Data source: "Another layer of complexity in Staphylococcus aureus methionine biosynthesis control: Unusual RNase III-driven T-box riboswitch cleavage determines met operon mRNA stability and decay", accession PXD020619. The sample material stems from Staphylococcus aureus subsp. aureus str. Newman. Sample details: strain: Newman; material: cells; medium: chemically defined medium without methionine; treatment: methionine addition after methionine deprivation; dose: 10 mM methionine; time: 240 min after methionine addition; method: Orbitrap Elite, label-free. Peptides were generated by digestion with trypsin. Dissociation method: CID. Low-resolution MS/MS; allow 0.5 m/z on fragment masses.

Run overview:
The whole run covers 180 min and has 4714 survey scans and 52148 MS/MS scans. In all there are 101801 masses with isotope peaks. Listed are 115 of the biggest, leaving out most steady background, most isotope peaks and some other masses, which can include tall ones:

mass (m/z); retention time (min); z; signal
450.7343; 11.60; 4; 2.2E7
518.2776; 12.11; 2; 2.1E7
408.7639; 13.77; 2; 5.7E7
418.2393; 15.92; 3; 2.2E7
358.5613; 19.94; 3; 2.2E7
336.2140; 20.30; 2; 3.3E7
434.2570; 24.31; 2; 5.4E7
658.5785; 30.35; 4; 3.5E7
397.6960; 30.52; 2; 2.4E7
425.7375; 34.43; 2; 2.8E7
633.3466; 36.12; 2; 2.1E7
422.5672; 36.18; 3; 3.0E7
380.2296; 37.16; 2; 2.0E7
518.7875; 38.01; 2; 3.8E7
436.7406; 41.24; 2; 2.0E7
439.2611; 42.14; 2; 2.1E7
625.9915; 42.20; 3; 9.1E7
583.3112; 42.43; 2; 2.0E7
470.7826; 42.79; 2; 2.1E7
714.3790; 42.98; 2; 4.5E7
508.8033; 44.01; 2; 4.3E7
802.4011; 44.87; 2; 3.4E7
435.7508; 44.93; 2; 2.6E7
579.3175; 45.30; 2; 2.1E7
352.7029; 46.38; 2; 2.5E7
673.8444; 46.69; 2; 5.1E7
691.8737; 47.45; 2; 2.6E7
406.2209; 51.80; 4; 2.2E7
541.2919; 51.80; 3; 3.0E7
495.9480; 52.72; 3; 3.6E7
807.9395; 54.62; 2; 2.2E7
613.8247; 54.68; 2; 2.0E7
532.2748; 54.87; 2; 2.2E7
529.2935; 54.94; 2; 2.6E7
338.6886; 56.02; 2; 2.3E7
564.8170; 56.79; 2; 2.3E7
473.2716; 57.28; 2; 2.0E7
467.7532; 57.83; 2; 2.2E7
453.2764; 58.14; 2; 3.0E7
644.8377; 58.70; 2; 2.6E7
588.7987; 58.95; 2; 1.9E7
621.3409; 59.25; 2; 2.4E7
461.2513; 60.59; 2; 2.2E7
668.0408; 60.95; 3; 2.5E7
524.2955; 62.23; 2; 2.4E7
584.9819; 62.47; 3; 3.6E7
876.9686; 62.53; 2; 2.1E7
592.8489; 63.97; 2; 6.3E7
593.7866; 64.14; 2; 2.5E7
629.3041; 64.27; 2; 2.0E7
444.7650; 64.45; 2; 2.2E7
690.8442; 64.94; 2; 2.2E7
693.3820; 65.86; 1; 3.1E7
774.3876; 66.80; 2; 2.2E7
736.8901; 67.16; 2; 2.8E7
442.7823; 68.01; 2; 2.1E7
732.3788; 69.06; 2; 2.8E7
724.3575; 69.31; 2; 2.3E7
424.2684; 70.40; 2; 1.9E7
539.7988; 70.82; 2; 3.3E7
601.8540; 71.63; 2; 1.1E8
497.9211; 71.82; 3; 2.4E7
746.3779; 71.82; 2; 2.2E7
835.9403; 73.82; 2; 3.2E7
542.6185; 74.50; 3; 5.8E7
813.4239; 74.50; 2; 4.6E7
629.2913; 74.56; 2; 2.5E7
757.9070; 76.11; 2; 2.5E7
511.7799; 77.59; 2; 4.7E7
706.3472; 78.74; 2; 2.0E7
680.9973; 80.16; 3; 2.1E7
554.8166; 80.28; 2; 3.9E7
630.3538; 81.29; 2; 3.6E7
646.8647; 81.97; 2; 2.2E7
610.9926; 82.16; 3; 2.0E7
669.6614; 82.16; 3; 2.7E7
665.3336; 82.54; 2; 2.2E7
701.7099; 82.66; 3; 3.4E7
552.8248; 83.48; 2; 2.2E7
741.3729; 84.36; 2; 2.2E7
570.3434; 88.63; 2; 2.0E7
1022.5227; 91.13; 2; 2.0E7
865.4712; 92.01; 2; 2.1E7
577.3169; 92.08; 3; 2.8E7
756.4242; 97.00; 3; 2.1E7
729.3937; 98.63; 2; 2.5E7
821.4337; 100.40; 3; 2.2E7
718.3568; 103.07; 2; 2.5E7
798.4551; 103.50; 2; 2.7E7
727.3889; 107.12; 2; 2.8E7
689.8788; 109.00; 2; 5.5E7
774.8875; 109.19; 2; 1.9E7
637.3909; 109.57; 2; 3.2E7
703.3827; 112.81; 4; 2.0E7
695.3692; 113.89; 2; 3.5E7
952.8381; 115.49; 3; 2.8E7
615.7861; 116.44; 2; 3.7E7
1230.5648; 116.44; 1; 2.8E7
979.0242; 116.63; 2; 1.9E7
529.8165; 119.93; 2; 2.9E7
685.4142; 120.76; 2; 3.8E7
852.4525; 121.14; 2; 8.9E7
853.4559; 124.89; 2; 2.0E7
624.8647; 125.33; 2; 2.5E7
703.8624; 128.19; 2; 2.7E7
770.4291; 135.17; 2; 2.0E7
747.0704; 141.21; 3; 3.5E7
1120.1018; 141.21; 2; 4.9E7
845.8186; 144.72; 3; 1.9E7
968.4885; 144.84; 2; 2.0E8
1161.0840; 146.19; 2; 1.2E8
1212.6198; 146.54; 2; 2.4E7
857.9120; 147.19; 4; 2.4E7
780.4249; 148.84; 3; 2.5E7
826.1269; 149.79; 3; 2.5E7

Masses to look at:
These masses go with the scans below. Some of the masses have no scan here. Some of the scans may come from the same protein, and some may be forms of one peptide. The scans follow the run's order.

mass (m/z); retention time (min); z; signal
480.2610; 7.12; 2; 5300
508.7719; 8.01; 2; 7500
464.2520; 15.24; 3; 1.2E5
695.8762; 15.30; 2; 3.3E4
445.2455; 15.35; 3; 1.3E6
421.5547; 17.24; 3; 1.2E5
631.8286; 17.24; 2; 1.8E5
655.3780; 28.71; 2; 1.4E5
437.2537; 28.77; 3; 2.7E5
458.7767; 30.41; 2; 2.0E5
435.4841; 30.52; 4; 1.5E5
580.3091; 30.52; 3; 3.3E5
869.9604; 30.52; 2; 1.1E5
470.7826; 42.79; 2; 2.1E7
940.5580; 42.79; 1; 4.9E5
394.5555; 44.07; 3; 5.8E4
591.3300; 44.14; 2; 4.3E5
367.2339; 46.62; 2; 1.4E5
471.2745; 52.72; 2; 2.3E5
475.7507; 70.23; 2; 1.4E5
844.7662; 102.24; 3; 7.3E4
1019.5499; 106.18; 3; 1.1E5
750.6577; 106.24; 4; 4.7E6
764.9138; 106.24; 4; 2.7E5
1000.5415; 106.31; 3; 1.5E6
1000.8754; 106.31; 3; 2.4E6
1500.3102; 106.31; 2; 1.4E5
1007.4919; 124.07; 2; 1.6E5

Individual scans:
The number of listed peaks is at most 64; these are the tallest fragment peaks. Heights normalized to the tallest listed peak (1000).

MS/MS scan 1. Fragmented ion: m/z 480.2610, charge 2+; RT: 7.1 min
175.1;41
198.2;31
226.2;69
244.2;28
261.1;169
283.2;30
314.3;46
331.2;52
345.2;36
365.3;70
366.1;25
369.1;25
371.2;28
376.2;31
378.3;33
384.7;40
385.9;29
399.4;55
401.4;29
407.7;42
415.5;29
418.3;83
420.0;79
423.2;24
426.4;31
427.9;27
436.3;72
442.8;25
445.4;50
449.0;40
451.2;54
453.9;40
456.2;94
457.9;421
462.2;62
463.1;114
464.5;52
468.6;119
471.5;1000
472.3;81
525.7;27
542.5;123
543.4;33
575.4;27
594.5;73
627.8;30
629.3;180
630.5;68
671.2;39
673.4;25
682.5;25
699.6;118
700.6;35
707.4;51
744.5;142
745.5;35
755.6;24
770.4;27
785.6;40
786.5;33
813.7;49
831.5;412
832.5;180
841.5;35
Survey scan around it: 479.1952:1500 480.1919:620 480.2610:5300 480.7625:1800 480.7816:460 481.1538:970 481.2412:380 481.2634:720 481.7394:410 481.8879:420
Annotated peaks: 198.2 is b2-18 | 244.2 is y2-17 | 261.1 is y2 | 314.3 is b3-17 | 331.2 is b3 | 418.3 is b4 | 445.4 is y4 | 471.5 is p-18(2+) | 542.5 is y5 | 543.4 is y5+i | 629.3 is y6 | 682.5 is b7-17 | 699.6 is b7 | 700.6 is b7+i | 744.5 is y7 | 745.5 is y7+i | 831.5 is y8 | 832.5 is y8+i
Sequence: KSDSPALNK
Confidence: very strong, 99%
From: Small ribosomal subunit protein uS12 (rpsL, A6QEJ7)

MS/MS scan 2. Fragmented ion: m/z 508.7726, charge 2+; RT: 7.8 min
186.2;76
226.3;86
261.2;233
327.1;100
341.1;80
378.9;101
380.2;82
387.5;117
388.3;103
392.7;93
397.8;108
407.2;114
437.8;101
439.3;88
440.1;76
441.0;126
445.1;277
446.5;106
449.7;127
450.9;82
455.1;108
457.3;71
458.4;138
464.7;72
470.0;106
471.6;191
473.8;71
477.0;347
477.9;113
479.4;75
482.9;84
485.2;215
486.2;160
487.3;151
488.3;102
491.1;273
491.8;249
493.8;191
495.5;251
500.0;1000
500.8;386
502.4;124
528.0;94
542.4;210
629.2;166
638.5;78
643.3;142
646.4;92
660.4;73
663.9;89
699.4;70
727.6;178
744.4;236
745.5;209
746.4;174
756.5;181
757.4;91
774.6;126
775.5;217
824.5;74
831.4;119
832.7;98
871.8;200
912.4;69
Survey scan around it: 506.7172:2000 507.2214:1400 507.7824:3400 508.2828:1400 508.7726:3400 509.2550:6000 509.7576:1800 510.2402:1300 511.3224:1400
Relative to scan 1, the neutral mass is about 57.02 Da heavier. Shared peaks include scan 1's y2, y4, y5, y6, y7 and y8. Shifted by that mass: scan 1's b7 to 756.5.
Annotated peaks: 186.2 is b1 | 261.2 is y2 | 445.1 is y4 | 457.3 is b4-18 | 500.0 is p-18(2+) | 542.4 is y5 | 629.2 is y6 | 643.3 is b6 | 744.4 is y7 | 756.5 is b7 | 757.4 is b7+i | 831.4 is y8
Sequence: [Carbamidomethyl]-KSDSPALNK
Confidence: weak, 50%
Close rivals: K[Carbamidomethyl]SDSPALNK (weak, 40%)
Too few site-determining ions to place the modification firmly.
From: Small ribosomal subunit protein uS12 (rpsL, A6QEJ7)

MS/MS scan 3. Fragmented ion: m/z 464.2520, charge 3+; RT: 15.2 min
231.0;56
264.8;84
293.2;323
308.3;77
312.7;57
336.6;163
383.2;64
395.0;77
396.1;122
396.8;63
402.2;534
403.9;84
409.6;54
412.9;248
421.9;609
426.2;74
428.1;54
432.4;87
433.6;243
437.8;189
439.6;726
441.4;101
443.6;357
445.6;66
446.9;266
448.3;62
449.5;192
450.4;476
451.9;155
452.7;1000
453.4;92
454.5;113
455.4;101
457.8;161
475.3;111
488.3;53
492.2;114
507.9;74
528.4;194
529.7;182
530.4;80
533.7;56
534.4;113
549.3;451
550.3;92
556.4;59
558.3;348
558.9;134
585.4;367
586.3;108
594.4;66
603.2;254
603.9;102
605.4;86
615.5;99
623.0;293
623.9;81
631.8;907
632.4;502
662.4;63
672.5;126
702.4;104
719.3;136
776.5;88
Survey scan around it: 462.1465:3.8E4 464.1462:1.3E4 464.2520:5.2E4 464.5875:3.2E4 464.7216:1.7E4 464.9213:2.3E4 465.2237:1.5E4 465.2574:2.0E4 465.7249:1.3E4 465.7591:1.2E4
Annotated peaks: 293.2 is y4(2+) | 336.6 is y5(2+) | 403.9 is b7(2+) | 421.9 is y10(3+) | 450.4 is y7(2+) | 452.7 is b8(2+) | 475.3 is b4-17 | 488.3 is y3 | 492.2 is b4 | 558.3 is y9(2+) | 585.4 is y4 | 586.3 is y4+i | 605.4 is b5 | 631.8 is y10(2+) | 672.5 is y5 | 719.3 is b6
Sequence: KFTDLNSPQK[Carbamidomethyl]R
Confidence: moderate, 70%
From: Small ribosomal subunit protein uS12 (rpsL, A6QEJ7), if the peptide is right

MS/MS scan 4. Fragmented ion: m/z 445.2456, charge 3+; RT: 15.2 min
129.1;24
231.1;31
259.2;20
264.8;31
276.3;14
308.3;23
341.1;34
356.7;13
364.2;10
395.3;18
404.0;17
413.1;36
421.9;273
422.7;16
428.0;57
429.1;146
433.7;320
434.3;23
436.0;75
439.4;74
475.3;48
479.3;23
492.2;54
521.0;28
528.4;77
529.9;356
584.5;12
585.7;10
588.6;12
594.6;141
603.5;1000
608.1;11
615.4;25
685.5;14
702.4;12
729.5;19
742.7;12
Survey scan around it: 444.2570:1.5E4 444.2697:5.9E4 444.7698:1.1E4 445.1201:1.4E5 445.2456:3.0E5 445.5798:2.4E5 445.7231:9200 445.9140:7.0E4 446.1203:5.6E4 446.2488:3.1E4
Annotated peaks: 259.2 is b2-17 | 264.8 is y4(2+) | 308.3 is y5(2+) | 421.9 is y7(2+) | 439.4 is p-18(3+) | 475.3 is b4-17 | 479.3 is y8(2+) | 492.2 is b4 | 528.4 is y4 | 529.9 is y9(2+) | 594.6 is y10-18(2+) | 603.5 is y10(2+) | 615.4 is y5 | 729.5 is y6
Sequence: KFTDLNSPQKR
Confidence: very strong, 99%
From: Small ribosomal subunit protein uS12 (rpsL, A6QEJ7)

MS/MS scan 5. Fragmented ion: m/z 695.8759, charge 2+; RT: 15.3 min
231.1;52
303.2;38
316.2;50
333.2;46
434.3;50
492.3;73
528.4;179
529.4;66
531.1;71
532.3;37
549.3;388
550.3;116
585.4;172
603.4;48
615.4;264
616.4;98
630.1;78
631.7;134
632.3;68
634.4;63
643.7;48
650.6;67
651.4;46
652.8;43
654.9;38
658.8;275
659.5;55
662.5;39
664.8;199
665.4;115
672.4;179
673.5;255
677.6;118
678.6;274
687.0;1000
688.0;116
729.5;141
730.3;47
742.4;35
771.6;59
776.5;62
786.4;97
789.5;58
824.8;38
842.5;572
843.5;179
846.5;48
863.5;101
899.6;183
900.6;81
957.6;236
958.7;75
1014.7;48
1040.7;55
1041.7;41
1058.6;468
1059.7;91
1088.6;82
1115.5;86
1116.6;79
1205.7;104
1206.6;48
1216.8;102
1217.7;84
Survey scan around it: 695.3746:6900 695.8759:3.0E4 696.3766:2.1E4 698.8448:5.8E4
Against scan 4, this peptide measures about 57.02 Da heavier. Shared peaks include scan 4's y4, y5, y6 and y10(2+). Shifted by that mass: that scan's b4 to 549.3.
Annotated peaks: 303.2 is y2 | 316.2 is b2-17 | 333.2 is b2 | 434.3 is b3 | 528.4 is y4 | 529.4 is y4+i | 549.3 is b4 | 550.3 is b4+i | 603.4 is y10(2+) | 615.4 is y5 | 616.4 is y5+i | 634.4 is a5 | 662.5 is b5 | 687.0 is p-18(2+) | 729.5 is y6 | 776.5 is b6 | 842.5 is y7 | 843.5 is y7+i | 846.5 is b7-17 | 863.5 is b7 | 957.6 is y8 | 958.7 is y8+i | 1040.7 is y9-18 | 1041.7 is y9-18+i | 1058.6 is y9 | 1059.7 is y9+i | 1088.6 is b9 | 1205.7 is y10 | 1206.6 is y10+i | 1216.8 is b10 | 1217.7 is b10+i
Sequence: [Carbamidomethyl]-KFTDLNSPQKR
Confidence: weak, 60%
Close rivals: K[Carbamidomethyl]FTDLNSPQKR (very weak, 25%)
Too few site-determining ions to place the modification firmly.
From: Small ribosomal subunit protein uS12 (rpsL, A6QEJ7)

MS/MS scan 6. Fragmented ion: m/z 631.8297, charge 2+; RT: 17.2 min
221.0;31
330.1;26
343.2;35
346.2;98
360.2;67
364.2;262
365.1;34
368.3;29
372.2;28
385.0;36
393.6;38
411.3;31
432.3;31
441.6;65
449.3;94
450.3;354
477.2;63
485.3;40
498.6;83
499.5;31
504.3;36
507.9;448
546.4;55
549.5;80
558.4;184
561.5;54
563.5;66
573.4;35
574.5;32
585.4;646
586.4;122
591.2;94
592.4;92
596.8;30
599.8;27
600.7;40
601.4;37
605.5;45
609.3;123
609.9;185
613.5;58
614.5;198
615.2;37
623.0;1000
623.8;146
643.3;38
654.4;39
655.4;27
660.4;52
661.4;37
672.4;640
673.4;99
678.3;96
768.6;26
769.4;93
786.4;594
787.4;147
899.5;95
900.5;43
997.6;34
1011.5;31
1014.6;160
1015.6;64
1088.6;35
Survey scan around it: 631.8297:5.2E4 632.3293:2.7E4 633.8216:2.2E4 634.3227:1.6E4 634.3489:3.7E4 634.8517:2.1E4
Annotated peaks: 343.2 is y2-17 | 346.2 is b3-18 | 360.2 is y2 | 364.2 is b3 | 365.1 is b3+i | 449.3 is a4 | 450.3 is y7(2+) | 477.2 is b4 | 507.9 is y8(2+) | 558.4 is y9(2+) | 573.4 is b5-18 | 585.4 is y4 | 586.4 is y4+i | 591.2 is b5 | 623.0 is p-18(2+) | 654.4 is y5-18 | 672.4 is y5 | 673.4 is y5+i | 678.3 is b6 | 769.4 is y6-17 | 786.4 is y6 | 787.4 is y6+i | 899.5 is y7 | 900.5 is y7+i | 997.6 is y8-17 | 1014.6 is y8 | 1015.6 is y8+i | 1088.6 is b9
Sequence: FTDLNSPQK[Carbamidomethyl]R
Confidence: strong, 90%
From: Small ribosomal subunit protein uS12 (rpsL, A6QEJ7)

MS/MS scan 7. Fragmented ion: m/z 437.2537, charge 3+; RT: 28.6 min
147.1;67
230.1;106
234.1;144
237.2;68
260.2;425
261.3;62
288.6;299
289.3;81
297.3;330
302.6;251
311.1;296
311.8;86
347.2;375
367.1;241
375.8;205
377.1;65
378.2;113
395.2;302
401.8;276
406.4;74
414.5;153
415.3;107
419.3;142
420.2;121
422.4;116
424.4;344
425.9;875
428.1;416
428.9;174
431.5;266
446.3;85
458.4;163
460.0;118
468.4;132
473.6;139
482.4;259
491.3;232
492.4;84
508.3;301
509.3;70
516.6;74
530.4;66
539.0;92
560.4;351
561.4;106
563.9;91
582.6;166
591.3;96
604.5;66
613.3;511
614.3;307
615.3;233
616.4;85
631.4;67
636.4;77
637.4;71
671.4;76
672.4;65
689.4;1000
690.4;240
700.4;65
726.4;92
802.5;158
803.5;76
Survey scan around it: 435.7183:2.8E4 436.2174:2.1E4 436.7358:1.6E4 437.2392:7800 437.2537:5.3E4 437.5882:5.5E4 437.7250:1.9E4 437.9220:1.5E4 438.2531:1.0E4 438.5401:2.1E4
Annotated peaks: 147.1 is y1 | 230.1 is a2 | 234.1 is y2 | 311.1 is b5(2+) | 347.2 is y3 | 375.8 is b6(2+) | 378.2 is b3-17 | 395.2 is b3 | 401.8 is y7(2+) | 431.5 is p-18(3+) | 446.3 is y4 | 458.4 is y8(2+) | 482.4 is b8(2+) | 491.3 is b4-17 | 492.4 is b4-17+i | 508.3 is b4 | 509.3 is b4+i | 539.0 is b9(2+) | 560.4 is y5 | 561.4 is y5+i | 582.6 is b10(2+) or y10-18(2+) | 591.3 is y10(2+) | 671.4 is y6-18 | 689.4 is y6 | 690.4 is y6+i | 802.5 is y7 | 803.5 is y7+i
Sequence: KEHIIENVISK
Confidence: very strong, 99%
From: Uncharacterized protein (NWMN_0717, A0A0H3KF48)

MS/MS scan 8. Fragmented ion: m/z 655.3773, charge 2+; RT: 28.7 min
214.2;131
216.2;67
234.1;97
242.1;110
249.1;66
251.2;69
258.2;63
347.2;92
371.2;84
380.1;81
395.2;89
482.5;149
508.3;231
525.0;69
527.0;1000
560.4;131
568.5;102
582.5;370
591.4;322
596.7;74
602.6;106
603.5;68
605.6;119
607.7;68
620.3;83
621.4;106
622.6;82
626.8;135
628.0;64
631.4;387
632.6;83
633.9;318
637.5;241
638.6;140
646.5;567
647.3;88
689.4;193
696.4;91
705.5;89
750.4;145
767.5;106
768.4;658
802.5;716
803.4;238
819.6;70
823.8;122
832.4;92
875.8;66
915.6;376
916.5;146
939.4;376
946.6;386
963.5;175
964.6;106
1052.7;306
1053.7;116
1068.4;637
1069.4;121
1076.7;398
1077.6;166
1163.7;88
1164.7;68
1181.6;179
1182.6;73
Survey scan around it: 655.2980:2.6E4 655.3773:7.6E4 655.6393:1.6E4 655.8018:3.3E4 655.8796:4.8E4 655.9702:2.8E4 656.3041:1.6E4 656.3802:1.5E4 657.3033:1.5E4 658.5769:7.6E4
Same neutral mass as scan 7, in a different charge state and at about the same time. Recurring here: scan 7's b4, b8(2+), y2, y3, y5, y6, y7 and y10(2+).
Annotated peaks: 216.2 is y2-18 | 234.1 is y2 | 258.2 is b2 | 347.2 is y3 | 395.2 is b3 | 482.5 is b8(2+) | 508.3 is b4 | 527.0 is y9(2+) | 560.4 is y5 | 582.5 is b10(2+) or y10-18(2+) | 591.4 is y10(2+) | 621.4 is b5 | 646.5 is p-18(2+) | 689.4 is y6 | 750.4 is b6 | 802.5 is y7 | 803.4 is y7+i | 915.6 is y8 | 916.5 is y8+i | 963.5 is b8 | 964.6 is b8+i | 1052.7 is y9 | 1053.7 is y9+i | 1076.7 is b9 | 1077.6 is b9+i | 1163.7 is b10 | 1181.6 is y10 | 1182.6 is y10+i
Sequence: KEHIIENVISK
Confidence: very strong, 99%
From: Uncharacterized protein (NWMN_0717, A0A0H3KF48)

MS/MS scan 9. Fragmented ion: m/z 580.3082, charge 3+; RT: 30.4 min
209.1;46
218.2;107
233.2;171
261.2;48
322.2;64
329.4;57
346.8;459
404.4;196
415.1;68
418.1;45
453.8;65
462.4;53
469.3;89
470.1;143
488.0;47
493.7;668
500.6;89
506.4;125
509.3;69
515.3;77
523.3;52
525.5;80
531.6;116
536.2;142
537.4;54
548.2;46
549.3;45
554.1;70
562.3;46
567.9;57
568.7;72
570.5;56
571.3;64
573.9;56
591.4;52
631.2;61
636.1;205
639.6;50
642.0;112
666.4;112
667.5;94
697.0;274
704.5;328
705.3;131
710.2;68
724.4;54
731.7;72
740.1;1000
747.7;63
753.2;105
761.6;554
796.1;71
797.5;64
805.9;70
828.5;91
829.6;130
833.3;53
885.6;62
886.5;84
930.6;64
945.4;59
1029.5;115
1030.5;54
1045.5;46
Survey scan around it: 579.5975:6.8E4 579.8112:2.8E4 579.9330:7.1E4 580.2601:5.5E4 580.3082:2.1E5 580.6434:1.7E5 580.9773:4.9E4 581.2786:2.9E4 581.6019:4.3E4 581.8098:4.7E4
Annotated peaks: 218.2 is y2 | 233.2 is a2 | 261.2 is b2 | 404.4 is b7(2+) | 453.8 is b8(2+) | 462.4 is y4 | 469.3 is b4 | 470.1 is y12(3+) | 493.7 is y13(3+) | 506.4 is y9-18(2+) | 515.3 is y9(2+) | 531.6 is y14(3+) or b14(3+) | 636.1 is y11(2+) | 639.6 is b11(2+) | 697.0 is b12(2+) | 704.5 is y12(2+) | 705.3 is y6 | 740.1 is y13(2+) | 761.6 is b13(2+) | 833.3 is y7 | 1029.5 is y9 | 1030.5 is y9+i
Sequence: FIAHIKPVQNEDEAK
Confidence: very strong, 99%
From: Uncharacterized protein (NWMN_0717, A0A0H3KF48)

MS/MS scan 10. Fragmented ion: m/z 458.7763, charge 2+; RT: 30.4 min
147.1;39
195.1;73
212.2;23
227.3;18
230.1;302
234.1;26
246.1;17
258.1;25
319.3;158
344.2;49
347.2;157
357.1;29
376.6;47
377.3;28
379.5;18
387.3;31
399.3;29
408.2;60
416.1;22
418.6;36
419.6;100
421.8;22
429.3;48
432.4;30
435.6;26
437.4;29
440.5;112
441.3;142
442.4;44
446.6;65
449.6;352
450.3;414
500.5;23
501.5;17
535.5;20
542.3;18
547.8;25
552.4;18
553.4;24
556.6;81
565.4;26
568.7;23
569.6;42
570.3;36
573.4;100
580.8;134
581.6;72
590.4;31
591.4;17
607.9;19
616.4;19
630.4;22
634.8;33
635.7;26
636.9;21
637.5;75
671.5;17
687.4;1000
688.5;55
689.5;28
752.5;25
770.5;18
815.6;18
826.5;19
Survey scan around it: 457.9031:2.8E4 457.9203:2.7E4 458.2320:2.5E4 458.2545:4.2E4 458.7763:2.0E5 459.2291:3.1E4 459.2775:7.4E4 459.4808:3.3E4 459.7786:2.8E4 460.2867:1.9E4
Annotated peaks: 147.1 is y1 | 212.2 is b2-18 | 230.1 is b2 | 344.2 is b3 | 347.2 is y3 | 429.3 is a4 | 449.6 is p-18(2+) | 553.4 is b5-17 | 570.3 is b5 | 573.4 is y5 | 687.4 is y6 | 688.5 is y6+i | 752.5 is b7-18
Sequence: TQNIITVK
Confidence: very strong, 99%
From: Uncharacterized protein (NWMN_0717, A0A0H3KF48)

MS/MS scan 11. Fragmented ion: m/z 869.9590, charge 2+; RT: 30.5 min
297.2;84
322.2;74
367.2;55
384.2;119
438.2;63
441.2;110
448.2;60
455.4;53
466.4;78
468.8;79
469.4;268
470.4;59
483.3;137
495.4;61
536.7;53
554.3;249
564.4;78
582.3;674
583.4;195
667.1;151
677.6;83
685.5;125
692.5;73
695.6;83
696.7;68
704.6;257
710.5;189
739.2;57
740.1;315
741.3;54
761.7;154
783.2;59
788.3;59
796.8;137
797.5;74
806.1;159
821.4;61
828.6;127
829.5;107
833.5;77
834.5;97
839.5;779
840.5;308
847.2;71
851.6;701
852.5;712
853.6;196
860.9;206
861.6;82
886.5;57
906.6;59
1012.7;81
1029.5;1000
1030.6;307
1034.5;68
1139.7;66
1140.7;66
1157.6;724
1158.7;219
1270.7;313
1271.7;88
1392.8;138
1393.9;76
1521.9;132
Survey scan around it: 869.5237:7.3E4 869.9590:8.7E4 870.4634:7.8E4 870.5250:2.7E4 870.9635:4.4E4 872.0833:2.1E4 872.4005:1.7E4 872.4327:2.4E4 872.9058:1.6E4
The same neutral mass as scan 9, in a different charge state and at about the same time. The peaks in common include scan 9's b4, b13(2+), y7, y9, y12(2+) and y13(2+).
Annotated peaks: 441.2 is a4 | 469.4 is b4 | 470.4 is b4+i | 564.4 is b5-18 | 582.3 is b5 | 583.4 is b5+i | 692.5 is b6-18 | 695.6 is y12-18(2+) | 704.6 is y12(2+) | 710.5 is b6 | 740.1 is y13(2+) | 761.7 is b13(2+) | 796.8 is y14(2+) or b14(2+) | 833.5 is y7 | 860.9 is p-18(2+) | 906.6 is b8 | 1029.5 is y9 | 1030.6 is y9+i | 1139.7 is y10-18 | 1157.6 is y10 | 1158.7 is y10+i | 1270.7 is y11 | 1271.7 is y11+i | 1392.8 is b12 | 1393.9 is b12+i | 1521.9 is b13
Sequence: FIAHIKPVQNEDEAK
Confidence: very strong, 99%
From: Uncharacterized protein (NWMN_0717, A0A0H3KF48)

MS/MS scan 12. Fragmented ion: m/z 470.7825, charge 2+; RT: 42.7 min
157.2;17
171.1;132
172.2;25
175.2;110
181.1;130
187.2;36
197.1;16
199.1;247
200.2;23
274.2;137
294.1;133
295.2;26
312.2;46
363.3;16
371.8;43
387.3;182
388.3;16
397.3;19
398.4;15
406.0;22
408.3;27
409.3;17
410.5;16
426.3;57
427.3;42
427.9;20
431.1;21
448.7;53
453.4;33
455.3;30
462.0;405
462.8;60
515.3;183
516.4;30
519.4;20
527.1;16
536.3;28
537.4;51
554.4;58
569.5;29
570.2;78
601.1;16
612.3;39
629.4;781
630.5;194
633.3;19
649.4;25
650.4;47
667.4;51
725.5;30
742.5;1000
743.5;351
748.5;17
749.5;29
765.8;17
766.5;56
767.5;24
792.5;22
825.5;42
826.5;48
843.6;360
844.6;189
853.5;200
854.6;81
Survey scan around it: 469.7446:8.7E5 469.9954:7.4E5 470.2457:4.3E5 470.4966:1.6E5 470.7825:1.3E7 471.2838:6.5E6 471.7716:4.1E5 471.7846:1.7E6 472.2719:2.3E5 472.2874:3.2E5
Annotated peaks: 171.1 is a2 | 175.2 is y1 | 181.1 is b2-18 | 199.1 is b2 | 274.2 is y2 | 294.1 is b3-18 | 312.2 is b3 | 371.8 is y6(2+) | 387.3 is y3 | 388.3 is y3+i | 408.3 is b4-18 | 426.3 is b4 | 462.0 is p-18(2+) | 515.3 is y4 | 516.4 is y4+i | 536.3 is b5-18 | 537.4 is b5-17 | 554.4 is b5 | 612.3 is y5-17 | 629.4 is y5 | 630.5 is y5+i | 649.4 is b6-18 | 650.4 is b6-17 | 667.4 is b6 | 725.5 is y6-17 | 742.5 is y6 | 743.5 is y6+i | 748.5 is b7-18 | 749.5 is b7-17 | 766.5 is b7 | 767.5 is b7+i | 825.5 is y7-18 | 826.5 is y7-17 | 843.6 is y7 | 844.6 is y7+i
Sequence: PTINQLVR
Confidence: very strong, 99%
From: Small ribosomal subunit protein uS12 (rpsL, A6QEJ7)

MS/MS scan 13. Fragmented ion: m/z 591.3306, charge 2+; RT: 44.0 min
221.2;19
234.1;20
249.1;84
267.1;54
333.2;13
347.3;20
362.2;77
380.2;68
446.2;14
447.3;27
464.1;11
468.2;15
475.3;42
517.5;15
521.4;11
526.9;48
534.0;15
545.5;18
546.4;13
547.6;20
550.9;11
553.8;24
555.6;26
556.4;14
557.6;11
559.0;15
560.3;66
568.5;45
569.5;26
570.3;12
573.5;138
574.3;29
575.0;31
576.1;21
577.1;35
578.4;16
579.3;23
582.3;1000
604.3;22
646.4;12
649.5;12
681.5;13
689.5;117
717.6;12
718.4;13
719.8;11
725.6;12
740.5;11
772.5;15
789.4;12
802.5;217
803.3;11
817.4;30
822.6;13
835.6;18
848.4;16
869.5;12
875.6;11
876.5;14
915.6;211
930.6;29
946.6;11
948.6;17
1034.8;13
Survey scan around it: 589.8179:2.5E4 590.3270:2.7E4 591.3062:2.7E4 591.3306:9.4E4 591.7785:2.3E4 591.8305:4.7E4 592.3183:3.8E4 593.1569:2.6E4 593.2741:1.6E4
Compared with scan 7, this peptide measures about 128.09 Da lighter. The peaks in common include scan 7's y3, y5, y6 and y7. Moved by the same mass, divided by the ion's charge: that scan's b3 to 267.1 (b2 here), b4 to 380.2 (b3 here), y10(2+) to 526.9 (y9(2+) here).
Annotated peaks: 249.1 is b2-18 | 267.1 is b2 | 347.3 is y3 | 362.2 is b3-18 | 380.2 is b3 | 475.3 is b4-18 | 526.9 is y9(2+) | 560.3 is y5 | 582.3 is p-18(2+) | 604.3 is b5-18 | 689.5 is y6 | 802.5 is y7 | 803.3 is y7+i | 817.4 is b7-18 | 915.6 is y8 | 930.6 is b8-18
Sequence: EHIIENVISK
Confidence: very strong, 99%
From: Uncharacterized protein (NWMN_0717, A0A0H3KF48)

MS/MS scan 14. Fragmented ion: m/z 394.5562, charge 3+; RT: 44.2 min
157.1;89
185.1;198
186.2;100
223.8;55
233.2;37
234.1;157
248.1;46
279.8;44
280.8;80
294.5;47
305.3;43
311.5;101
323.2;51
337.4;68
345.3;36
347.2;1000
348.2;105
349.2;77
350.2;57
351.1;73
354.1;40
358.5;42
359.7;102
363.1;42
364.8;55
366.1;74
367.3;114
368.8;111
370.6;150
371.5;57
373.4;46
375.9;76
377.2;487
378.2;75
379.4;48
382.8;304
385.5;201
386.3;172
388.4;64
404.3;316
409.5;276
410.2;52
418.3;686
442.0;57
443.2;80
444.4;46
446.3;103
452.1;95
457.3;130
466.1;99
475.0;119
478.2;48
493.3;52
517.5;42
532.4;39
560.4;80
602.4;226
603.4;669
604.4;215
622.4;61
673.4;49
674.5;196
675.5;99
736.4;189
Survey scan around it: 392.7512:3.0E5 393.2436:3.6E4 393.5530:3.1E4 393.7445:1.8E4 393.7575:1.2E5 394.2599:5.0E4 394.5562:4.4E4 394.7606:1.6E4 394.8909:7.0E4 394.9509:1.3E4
Compared with scan 7, the neutral mass is about 128.09 Da lighter. The peaks in common include scan 7's y2, y3, y4 and y5. Moved by the same mass, divided by the ion's charge: scan 7's b6(2+) to 311.5 (b5(2+) here), b8(2+) to 418.3 (b7(2+) here), b9(2+) to 475.0 (b8(2+) here).
Annotated peaks: 234.1 is y2 | 280.8 is y5(2+) | 311.5 is b5(2+) | 345.3 is y6(2+) | 347.2 is y3 | 359.7 is b6-18(2+) | 368.8 is b6(2+) | 418.3 is b7(2+) | 446.3 is y4 | 475.0 is b8(2+) | 493.3 is b4 | 560.4 is y5 | 622.4 is b5 | 736.4 is b6
Sequence: EHIIENVISK
Confidence: strong, 95%
From: Uncharacterized protein (NWMN_0717, A0A0H3KF48)

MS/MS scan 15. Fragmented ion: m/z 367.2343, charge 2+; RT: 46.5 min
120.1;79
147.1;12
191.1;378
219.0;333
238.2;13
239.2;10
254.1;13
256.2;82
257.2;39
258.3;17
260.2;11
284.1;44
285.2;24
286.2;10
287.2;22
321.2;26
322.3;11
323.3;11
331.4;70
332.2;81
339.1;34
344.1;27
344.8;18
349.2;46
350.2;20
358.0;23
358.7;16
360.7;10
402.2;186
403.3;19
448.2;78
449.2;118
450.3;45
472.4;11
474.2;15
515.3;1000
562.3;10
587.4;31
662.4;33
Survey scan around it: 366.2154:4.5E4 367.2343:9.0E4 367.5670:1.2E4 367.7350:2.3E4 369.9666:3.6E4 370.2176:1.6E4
Annotated peaks: 120.1 is imm(F) | 147.1 is y1 | 191.1 is a2 | 219.0 is b2 | 260.2 is y2 | 332.2 is b3 | 402.2 is y4 | 515.3 is y5 | 587.4 is b6 | 662.4 is y6
Sequence: AFIAAIK
Confidence: very strong, 99%
From: Uncharacterized protein (NWMN_0717, A0A0H3KF48)

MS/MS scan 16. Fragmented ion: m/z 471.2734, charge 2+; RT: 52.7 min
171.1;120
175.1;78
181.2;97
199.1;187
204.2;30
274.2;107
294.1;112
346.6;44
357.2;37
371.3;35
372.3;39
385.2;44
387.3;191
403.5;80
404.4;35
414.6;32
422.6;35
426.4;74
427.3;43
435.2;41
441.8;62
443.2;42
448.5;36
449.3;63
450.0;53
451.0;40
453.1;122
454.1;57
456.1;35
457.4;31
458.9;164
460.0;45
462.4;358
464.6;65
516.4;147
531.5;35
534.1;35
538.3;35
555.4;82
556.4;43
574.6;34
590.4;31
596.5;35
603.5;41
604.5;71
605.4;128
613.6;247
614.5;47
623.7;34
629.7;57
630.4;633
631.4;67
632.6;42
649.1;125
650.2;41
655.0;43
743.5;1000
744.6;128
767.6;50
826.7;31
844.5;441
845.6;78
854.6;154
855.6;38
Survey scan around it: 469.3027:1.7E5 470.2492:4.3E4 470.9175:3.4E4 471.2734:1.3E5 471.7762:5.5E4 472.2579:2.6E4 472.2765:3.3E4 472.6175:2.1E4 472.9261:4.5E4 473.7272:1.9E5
Compared with scan 12, the neutral mass is about 0.98 Da heavier. Recurring here: scan 12's b2, b4, y1, y2 and y3.
Annotated peaks: 171.1 is a2 | 175.1 is y1 | 181.2 is b2-18 | 199.1 is b2 | 274.2 is y2 | 294.1 is b3-18 | 387.3 is y3 | 426.4 is b4 | 462.4 is p-18(2+) | 516.4 is y4 | 538.3 is b5-17 | 555.4 is b5 | 630.4 is y5 | 631.4 is y5+i | 743.5 is y6 | 744.6 is y6+i | 767.6 is b7 | 844.5 is y7 | 845.6 is y7+i
Sequence: PTINQ[Deamidated]LVR
Confidence: strong, 95%
From: Small ribosomal subunit protein uS12 (rpsL, A6QEJ7)

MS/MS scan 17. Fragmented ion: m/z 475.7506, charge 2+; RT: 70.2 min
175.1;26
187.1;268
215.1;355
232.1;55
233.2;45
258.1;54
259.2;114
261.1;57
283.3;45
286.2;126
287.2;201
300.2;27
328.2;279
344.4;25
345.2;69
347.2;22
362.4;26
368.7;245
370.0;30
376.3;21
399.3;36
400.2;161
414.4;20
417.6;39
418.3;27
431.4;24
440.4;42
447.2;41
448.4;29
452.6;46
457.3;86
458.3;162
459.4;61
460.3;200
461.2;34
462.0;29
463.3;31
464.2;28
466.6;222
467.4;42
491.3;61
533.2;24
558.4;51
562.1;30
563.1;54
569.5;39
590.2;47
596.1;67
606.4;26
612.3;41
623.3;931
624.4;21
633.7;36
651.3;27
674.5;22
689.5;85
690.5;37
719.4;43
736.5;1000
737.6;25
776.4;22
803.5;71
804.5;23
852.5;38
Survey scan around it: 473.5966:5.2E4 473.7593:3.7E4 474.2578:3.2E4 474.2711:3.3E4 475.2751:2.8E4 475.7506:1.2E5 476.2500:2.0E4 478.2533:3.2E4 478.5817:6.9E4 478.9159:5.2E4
Annotated peaks: 175.1 is y1 | 187.1 is a2 | 215.1 is b2 | 232.1 is y2 | 300.2 is a3 | 328.2 is b3 | 345.2 is y3 | 368.7 is y6(2+) | 460.3 is y4 | 461.2 is y4+i | 463.3 is a4 | 466.6 is p-18(2+) | 491.3 is b4 | 623.3 is y5 | 624.4 is y5+i | 736.5 is y6 | 737.6 is y6+i | 776.4 is b7
Sequence: DVIYDIGR
Confidence: very strong, 99%
From: Uncharacterized protein (NWMN_0717, A0A0H3KF48)

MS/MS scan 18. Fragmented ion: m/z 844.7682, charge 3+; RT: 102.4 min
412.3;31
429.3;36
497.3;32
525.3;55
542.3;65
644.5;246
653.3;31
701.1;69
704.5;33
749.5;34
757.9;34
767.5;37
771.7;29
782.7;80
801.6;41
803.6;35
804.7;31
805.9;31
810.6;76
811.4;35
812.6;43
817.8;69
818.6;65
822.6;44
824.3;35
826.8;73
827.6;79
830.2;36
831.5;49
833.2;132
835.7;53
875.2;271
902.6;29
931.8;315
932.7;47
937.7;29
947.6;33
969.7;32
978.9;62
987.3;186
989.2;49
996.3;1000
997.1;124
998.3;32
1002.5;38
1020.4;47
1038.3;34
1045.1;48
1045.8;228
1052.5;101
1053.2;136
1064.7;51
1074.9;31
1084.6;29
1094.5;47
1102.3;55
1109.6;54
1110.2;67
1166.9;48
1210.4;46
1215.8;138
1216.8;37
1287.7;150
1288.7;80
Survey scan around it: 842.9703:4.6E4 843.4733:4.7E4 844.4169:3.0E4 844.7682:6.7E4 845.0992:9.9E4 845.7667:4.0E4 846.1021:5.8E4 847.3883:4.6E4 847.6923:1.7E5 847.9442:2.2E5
Annotated peaks: 429.3 is b4 | 525.3 is b5-17 | 542.3 is b5 | 644.5 is y12(2+) | 653.3 is b6-18 | 782.7 is y14(2+) | 875.2 is y16(2+) | 931.8 is y17(2+) | 969.7 is b9 | 987.3 is y18-18(2+) | 996.3 is y18(2+) | 1002.5 is y9-18 | 1020.4 is y9 | 1052.5 is y19(2+) | 1109.6 is y20(2+) | 1287.7 is y12 | 1288.7 is y12+i
Sequence: LSNNIEINAYIPGIGHNLQEHSV
Confidence: very strong, 99%
From: Small ribosomal subunit protein uS12 (rpsL, A6QEJ7)

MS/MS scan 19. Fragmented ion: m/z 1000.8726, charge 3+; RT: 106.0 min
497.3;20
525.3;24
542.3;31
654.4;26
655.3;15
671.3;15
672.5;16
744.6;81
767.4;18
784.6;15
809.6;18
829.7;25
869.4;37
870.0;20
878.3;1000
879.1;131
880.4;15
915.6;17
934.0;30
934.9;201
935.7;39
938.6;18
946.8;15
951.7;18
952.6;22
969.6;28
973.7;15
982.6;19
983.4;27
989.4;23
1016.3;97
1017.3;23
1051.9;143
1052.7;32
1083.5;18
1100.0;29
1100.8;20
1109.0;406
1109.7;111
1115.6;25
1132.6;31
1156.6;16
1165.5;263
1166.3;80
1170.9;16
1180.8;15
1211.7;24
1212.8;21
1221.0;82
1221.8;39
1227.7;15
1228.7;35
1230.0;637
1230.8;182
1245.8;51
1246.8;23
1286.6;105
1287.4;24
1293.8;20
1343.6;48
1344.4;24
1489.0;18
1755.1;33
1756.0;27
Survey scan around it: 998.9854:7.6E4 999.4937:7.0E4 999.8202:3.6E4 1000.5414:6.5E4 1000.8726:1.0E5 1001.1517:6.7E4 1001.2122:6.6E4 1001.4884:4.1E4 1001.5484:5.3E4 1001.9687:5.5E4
Against scan 18, the neutral mass is about 468.31 Da heavier. Recurring here: scan 18's b5 and b9. Moved by the same mass, divided by the ion's charge: scan 18's y12(2+) to 878.3 (y16(2+) here), y16(2+) to 1109.0 (y20(2+) here), y18(2+) to 1230.0 (y22(2+) here), y19(2+) to 1286.6 (y23(2+) here).
Annotated peaks: 525.3 is b5-17 | 542.3 is b5 | 744.6 is y13(2+) | 878.3 is y16(2+) | 934.9 is y17(2+) | 952.6 is b9-17 | 969.6 is b9 | 1016.3 is y18(2+) | 1051.9 is y19(2+) | 1109.0 is y20(2+) | 1115.6 is b10-17 | 1132.6 is b10 | 1165.5 is b21(2+) or y21(2+) | 1228.7 is b11-17 | 1230.0 is y22(2+) | 1245.8 is b11 | 1246.8 is b11+i | 1286.6 is y23(2+)
Sequence: LSNNIEINAYIPGIGHNLQ[Deamidated]EHSVVLVR
Confidence: weak, 60%
Close rivals: LSNNIEINAYIPGIGHN[Deamidated]LQEHSVVLVR (very weak, 25%)
Too few site-determining ions to place the modification firmly.
From: Small ribosomal subunit protein uS12 (rpsL, A6QEJ7)

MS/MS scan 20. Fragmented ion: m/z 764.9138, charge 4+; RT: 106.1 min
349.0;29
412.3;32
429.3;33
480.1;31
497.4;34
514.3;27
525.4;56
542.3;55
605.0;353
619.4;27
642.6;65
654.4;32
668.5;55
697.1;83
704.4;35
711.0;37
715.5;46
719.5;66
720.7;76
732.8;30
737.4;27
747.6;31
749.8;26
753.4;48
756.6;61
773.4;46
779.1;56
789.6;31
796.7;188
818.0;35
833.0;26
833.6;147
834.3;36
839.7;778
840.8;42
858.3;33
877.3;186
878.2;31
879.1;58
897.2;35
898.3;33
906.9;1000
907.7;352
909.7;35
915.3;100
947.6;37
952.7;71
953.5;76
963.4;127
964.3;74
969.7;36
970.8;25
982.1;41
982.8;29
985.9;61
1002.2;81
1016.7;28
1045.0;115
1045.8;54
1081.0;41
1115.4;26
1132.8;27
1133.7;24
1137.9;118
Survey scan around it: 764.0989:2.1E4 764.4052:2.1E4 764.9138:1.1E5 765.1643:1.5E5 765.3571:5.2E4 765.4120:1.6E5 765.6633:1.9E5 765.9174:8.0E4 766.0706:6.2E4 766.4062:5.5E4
Annotated peaks: 429.3 is b4 | 542.3 is b5 | 605.0 is y16(3+) | 697.1 is y18(3+) | 877.3 is y23(3+) | 906.9 is y16(2+) | 963.4 is y17(2+) | 1045.0 is y18(2+)
Sequence: LSNNIEINAYIPGIGH[Carbamidomethyl]NLQEHSVVLVR
Confidence: very weak, 15%
Close rivals: LSNNIEINAYIPGIGHNLQEH[Carbamidomethyl]SVVLVR (very weak, 15%)
Too few site-determining ions to place the modification firmly.
From: Small ribosomal subunit protein uS12 (rpsL, A6QEJ7), if the peptide is right

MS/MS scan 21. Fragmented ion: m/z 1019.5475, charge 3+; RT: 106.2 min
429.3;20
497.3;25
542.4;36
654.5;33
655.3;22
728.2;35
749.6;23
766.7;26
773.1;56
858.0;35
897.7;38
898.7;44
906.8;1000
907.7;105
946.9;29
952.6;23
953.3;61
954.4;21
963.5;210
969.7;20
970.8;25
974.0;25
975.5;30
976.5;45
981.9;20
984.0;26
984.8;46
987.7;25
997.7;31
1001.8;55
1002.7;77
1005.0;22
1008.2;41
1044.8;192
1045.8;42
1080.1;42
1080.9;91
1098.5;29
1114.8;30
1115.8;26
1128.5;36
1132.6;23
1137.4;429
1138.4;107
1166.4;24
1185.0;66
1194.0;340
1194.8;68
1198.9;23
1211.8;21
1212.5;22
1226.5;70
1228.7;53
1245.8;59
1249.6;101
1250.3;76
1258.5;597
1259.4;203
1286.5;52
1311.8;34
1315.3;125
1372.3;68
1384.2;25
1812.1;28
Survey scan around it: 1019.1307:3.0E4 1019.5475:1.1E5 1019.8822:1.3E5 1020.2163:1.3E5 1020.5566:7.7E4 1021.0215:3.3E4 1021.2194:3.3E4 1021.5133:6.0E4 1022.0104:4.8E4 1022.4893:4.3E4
Annotated peaks: 429.3 is b4 | 542.4 is b5 | 773.1 is y13(2+) | 906.8 is y16(2+) | 952.6 is b9-17 | 963.5 is y17(2+) | 969.7 is b9 | 1044.8 is y18(2+) | 1080.1 is y19(2+) | 1132.6 is b10 | 1137.4 is y20(2+) | 1194.0 is y21(2+) | 1245.8 is b11 | 1249.6 is y22-18(2+) or y22-17(2+) | 1258.5 is y22(2+) | 1812.1 is y16
Sequence: LSNNIEINAYIPGIGHNLQEH[Carbamidomethyl]SVVLVR
Confidence: very weak, 15%
Close rivals: LSNNIEINAYIPGIGH[Carbamidomethyl]NLQEHSVVLVR (very weak, 15%)
Too few site-determining ions to place the modification firmly.
From: Small ribosomal subunit protein uS12 (rpsL, A6QEJ7), if the peptide is right

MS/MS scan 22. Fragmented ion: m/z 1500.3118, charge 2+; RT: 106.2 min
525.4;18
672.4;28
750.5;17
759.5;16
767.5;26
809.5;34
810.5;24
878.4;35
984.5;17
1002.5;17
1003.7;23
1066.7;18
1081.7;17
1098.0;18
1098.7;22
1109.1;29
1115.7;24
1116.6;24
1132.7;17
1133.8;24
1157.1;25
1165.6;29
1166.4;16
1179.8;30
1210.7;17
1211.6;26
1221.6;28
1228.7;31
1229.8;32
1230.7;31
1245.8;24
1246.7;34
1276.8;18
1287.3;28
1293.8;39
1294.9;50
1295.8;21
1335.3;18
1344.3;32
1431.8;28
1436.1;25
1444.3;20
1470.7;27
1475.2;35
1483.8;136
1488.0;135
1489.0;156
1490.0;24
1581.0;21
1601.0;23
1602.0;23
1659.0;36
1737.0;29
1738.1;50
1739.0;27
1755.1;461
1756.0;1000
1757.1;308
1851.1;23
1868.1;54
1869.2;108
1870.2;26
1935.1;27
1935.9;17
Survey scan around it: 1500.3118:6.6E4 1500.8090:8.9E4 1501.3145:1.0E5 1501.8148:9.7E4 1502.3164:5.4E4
Compared with scan 18, the neutral mass is about 467.33 Da heavier. Shifted by that mass, divided by the ion's charge: that scan's y9 to 1488.0 (y13 here), y12 to 1755.1 (y16 here), y18(2+) to 1229.8 (y22(2+) here).
Annotated peaks: 525.4 is b5-17 | 672.4 is y6 | 767.5 is b7-17 | 809.5 is y7 | 1066.7 is y9 | 1115.7 is b10-17 | 1179.8 is y10 | 1228.7 is b11-17 | 1229.8 is y22(2+) | 1245.8 is b11 | 1293.8 is y11 | 1470.7 is y13-17 | 1488.0 is y13 | 1489.0 is y13+i | 1601.0 is y14 | 1602.0 is y14+i | 1737.0 is y16-18 | 1738.1 is y16-17 | 1739.0 is y16-17+i | 1755.1 is y16 | 1851.1 is y17-17 | 1868.1 is y17
Sequence: LSNNIEINAYIPGIGHNLQEHSVVLVR
Confidence: strong, 90%
From: Small ribosomal subunit protein uS12 (rpsL, A6QEJ7)

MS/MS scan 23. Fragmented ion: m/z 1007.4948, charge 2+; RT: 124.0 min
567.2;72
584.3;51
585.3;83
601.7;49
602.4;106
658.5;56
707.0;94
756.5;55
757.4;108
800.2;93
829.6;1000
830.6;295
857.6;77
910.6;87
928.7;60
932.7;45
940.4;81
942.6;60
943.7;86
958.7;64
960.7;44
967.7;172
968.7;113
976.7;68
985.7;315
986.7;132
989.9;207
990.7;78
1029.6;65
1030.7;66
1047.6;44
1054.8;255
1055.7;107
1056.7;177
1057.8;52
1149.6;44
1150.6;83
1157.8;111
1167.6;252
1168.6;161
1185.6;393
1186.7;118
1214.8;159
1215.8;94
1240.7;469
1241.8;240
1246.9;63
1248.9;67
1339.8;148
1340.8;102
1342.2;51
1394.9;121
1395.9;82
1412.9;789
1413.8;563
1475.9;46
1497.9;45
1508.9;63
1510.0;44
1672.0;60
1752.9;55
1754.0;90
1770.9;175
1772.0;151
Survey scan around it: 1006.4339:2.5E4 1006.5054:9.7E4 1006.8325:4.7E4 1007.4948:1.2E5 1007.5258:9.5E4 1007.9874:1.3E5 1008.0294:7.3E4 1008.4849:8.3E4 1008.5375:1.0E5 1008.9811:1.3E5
Annotated peaks: 584.3 is b6-18 | 585.3 is b6-17 | 601.7 is y5 | 602.4 is b6 | 658.5 is y13(2+) | 707.0 is y14(2+) | 800.2 is y16(2+) | 829.6 is y7 | 830.6 is y7+i | 910.6 is y8-18 | 928.7 is y8 | 940.4 is b10-18 | 958.7 is b10 | 967.7 is y9-18 | 985.7 is y9 | 986.7 is y9+i | 1029.6 is b11 | 1056.7 is y10 | 1057.8 is y10+i | 1157.8 is y11 | 1167.6 is b13-18 | 1185.6 is b13 | 1186.7 is b13+i | 1214.8 is y12 | 1215.8 is y12+i | 1394.9 is y14-18 | 1412.9 is y14 | 1413.8 is y14+i | 1508.9 is b16-18 | 1510.0 is b16-18+i
Sequence: ANDDGEPTGTAGVPMLDILK
Confidence: strong, 90%
From: Uncharacterized protein (NWMN_0717, A0A0H3KF48)

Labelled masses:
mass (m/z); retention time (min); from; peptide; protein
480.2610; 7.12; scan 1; KSDSPALNK; rpsL
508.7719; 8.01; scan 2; [Carbamidomethyl]-KSDSPALNK (site uncertain); rpsL
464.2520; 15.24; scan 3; KFTDLNSPQK[Carbamidomethyl]R (uncertain); rpsL, if the peptide is right
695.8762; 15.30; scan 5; [Carbamidomethyl]-KFTDLNSPQKR (site uncertain); rpsL
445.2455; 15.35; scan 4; KFTDLNSPQKR; rpsL
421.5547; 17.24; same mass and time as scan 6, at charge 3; FTDLNSPQK[Carbamidomethyl]R; rpsL
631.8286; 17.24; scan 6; FTDLNSPQK[Carbamidomethyl]R; rpsL
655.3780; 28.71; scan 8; KEHIIENVISK; Uncharacterized protein (A0A0H3KF48)
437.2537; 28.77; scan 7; KEHIIENVISK; Uncharacterized protein (A0A0H3KF48)
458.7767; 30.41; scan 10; TQNIITVK; Uncharacterized protein (A0A0H3KF48)
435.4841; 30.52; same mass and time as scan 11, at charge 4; FIAHIKPVQNEDEAK; Uncharacterized protein (A0A0H3KF48)
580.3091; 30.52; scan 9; FIAHIKPVQNEDEAK; Uncharacterized protein (A0A0H3KF48)
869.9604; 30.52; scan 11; FIAHIKPVQNEDEAK; Uncharacterized protein (A0A0H3KF48)
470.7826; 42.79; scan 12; PTINQLVR; rpsL
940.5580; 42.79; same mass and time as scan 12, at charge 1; PTINQLVR; rpsL
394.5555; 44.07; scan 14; EHIIENVISK; Uncharacterized protein (A0A0H3KF48)
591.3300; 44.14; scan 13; EHIIENVISK; Uncharacterized protein (A0A0H3KF48)
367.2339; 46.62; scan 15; AFIAAIK; Uncharacterized protein (A0A0H3KF48)
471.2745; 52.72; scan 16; PTINQ[Deamidated]LVR; rpsL
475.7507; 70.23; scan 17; DVIYDIGR; Uncharacterized protein (A0A0H3KF48)
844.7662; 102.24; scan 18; LSNNIEINAYIPGIGHNLQEHSV; rpsL
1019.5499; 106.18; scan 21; LSNNIEINAYIPGIGHNLQEH[Carbamidomethyl]SVVLVR (only a guess); rpsL, if the peptide is right
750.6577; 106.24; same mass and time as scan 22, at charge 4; LSNNIEINAYIPGIGHNLQEHSVVLVR; rpsL
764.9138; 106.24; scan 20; LSNNIEINAYIPGIGH[Carbamidomethyl]NLQEHSVVLVR (only a guess); rpsL, if the peptide is right
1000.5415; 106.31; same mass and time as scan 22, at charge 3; LSNNIEINAYIPGIGHNLQEHSVVLVR; rpsL
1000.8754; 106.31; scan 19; LSNNIEINAYIPGIGHNLQ[Deamidated]EHSVVLVR (site uncertain); rpsL
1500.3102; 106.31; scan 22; LSNNIEINAYIPGIGHNLQEHSVVLVR; rpsL
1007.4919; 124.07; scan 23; ANDDGEPTGTAGVPMLDILK; Uncharacterized protein (A0A0H3KF48)

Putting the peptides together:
- Scans 1, 2, 4, 5, 6, 12, 16, 18, 19 and 22: 6 peptides of Small ribosomal subunit protein uS12 (rpsL, A6QEJ7). These scans cover residues 2-9, 18-26, 34-44 and 70-96 of its 137 residues. Scans 3, 20 and 21 may belong here too.
- Scans 7, 8, 9, 10, 11, 13, 14, 15, 17 and 23: 7 peptides of Uncharacterized protein (NWMN_0717, A0A0H3KF48). These scans cover residues 2-20, 23-44, 68-87 and 122-129 of its 213 residues.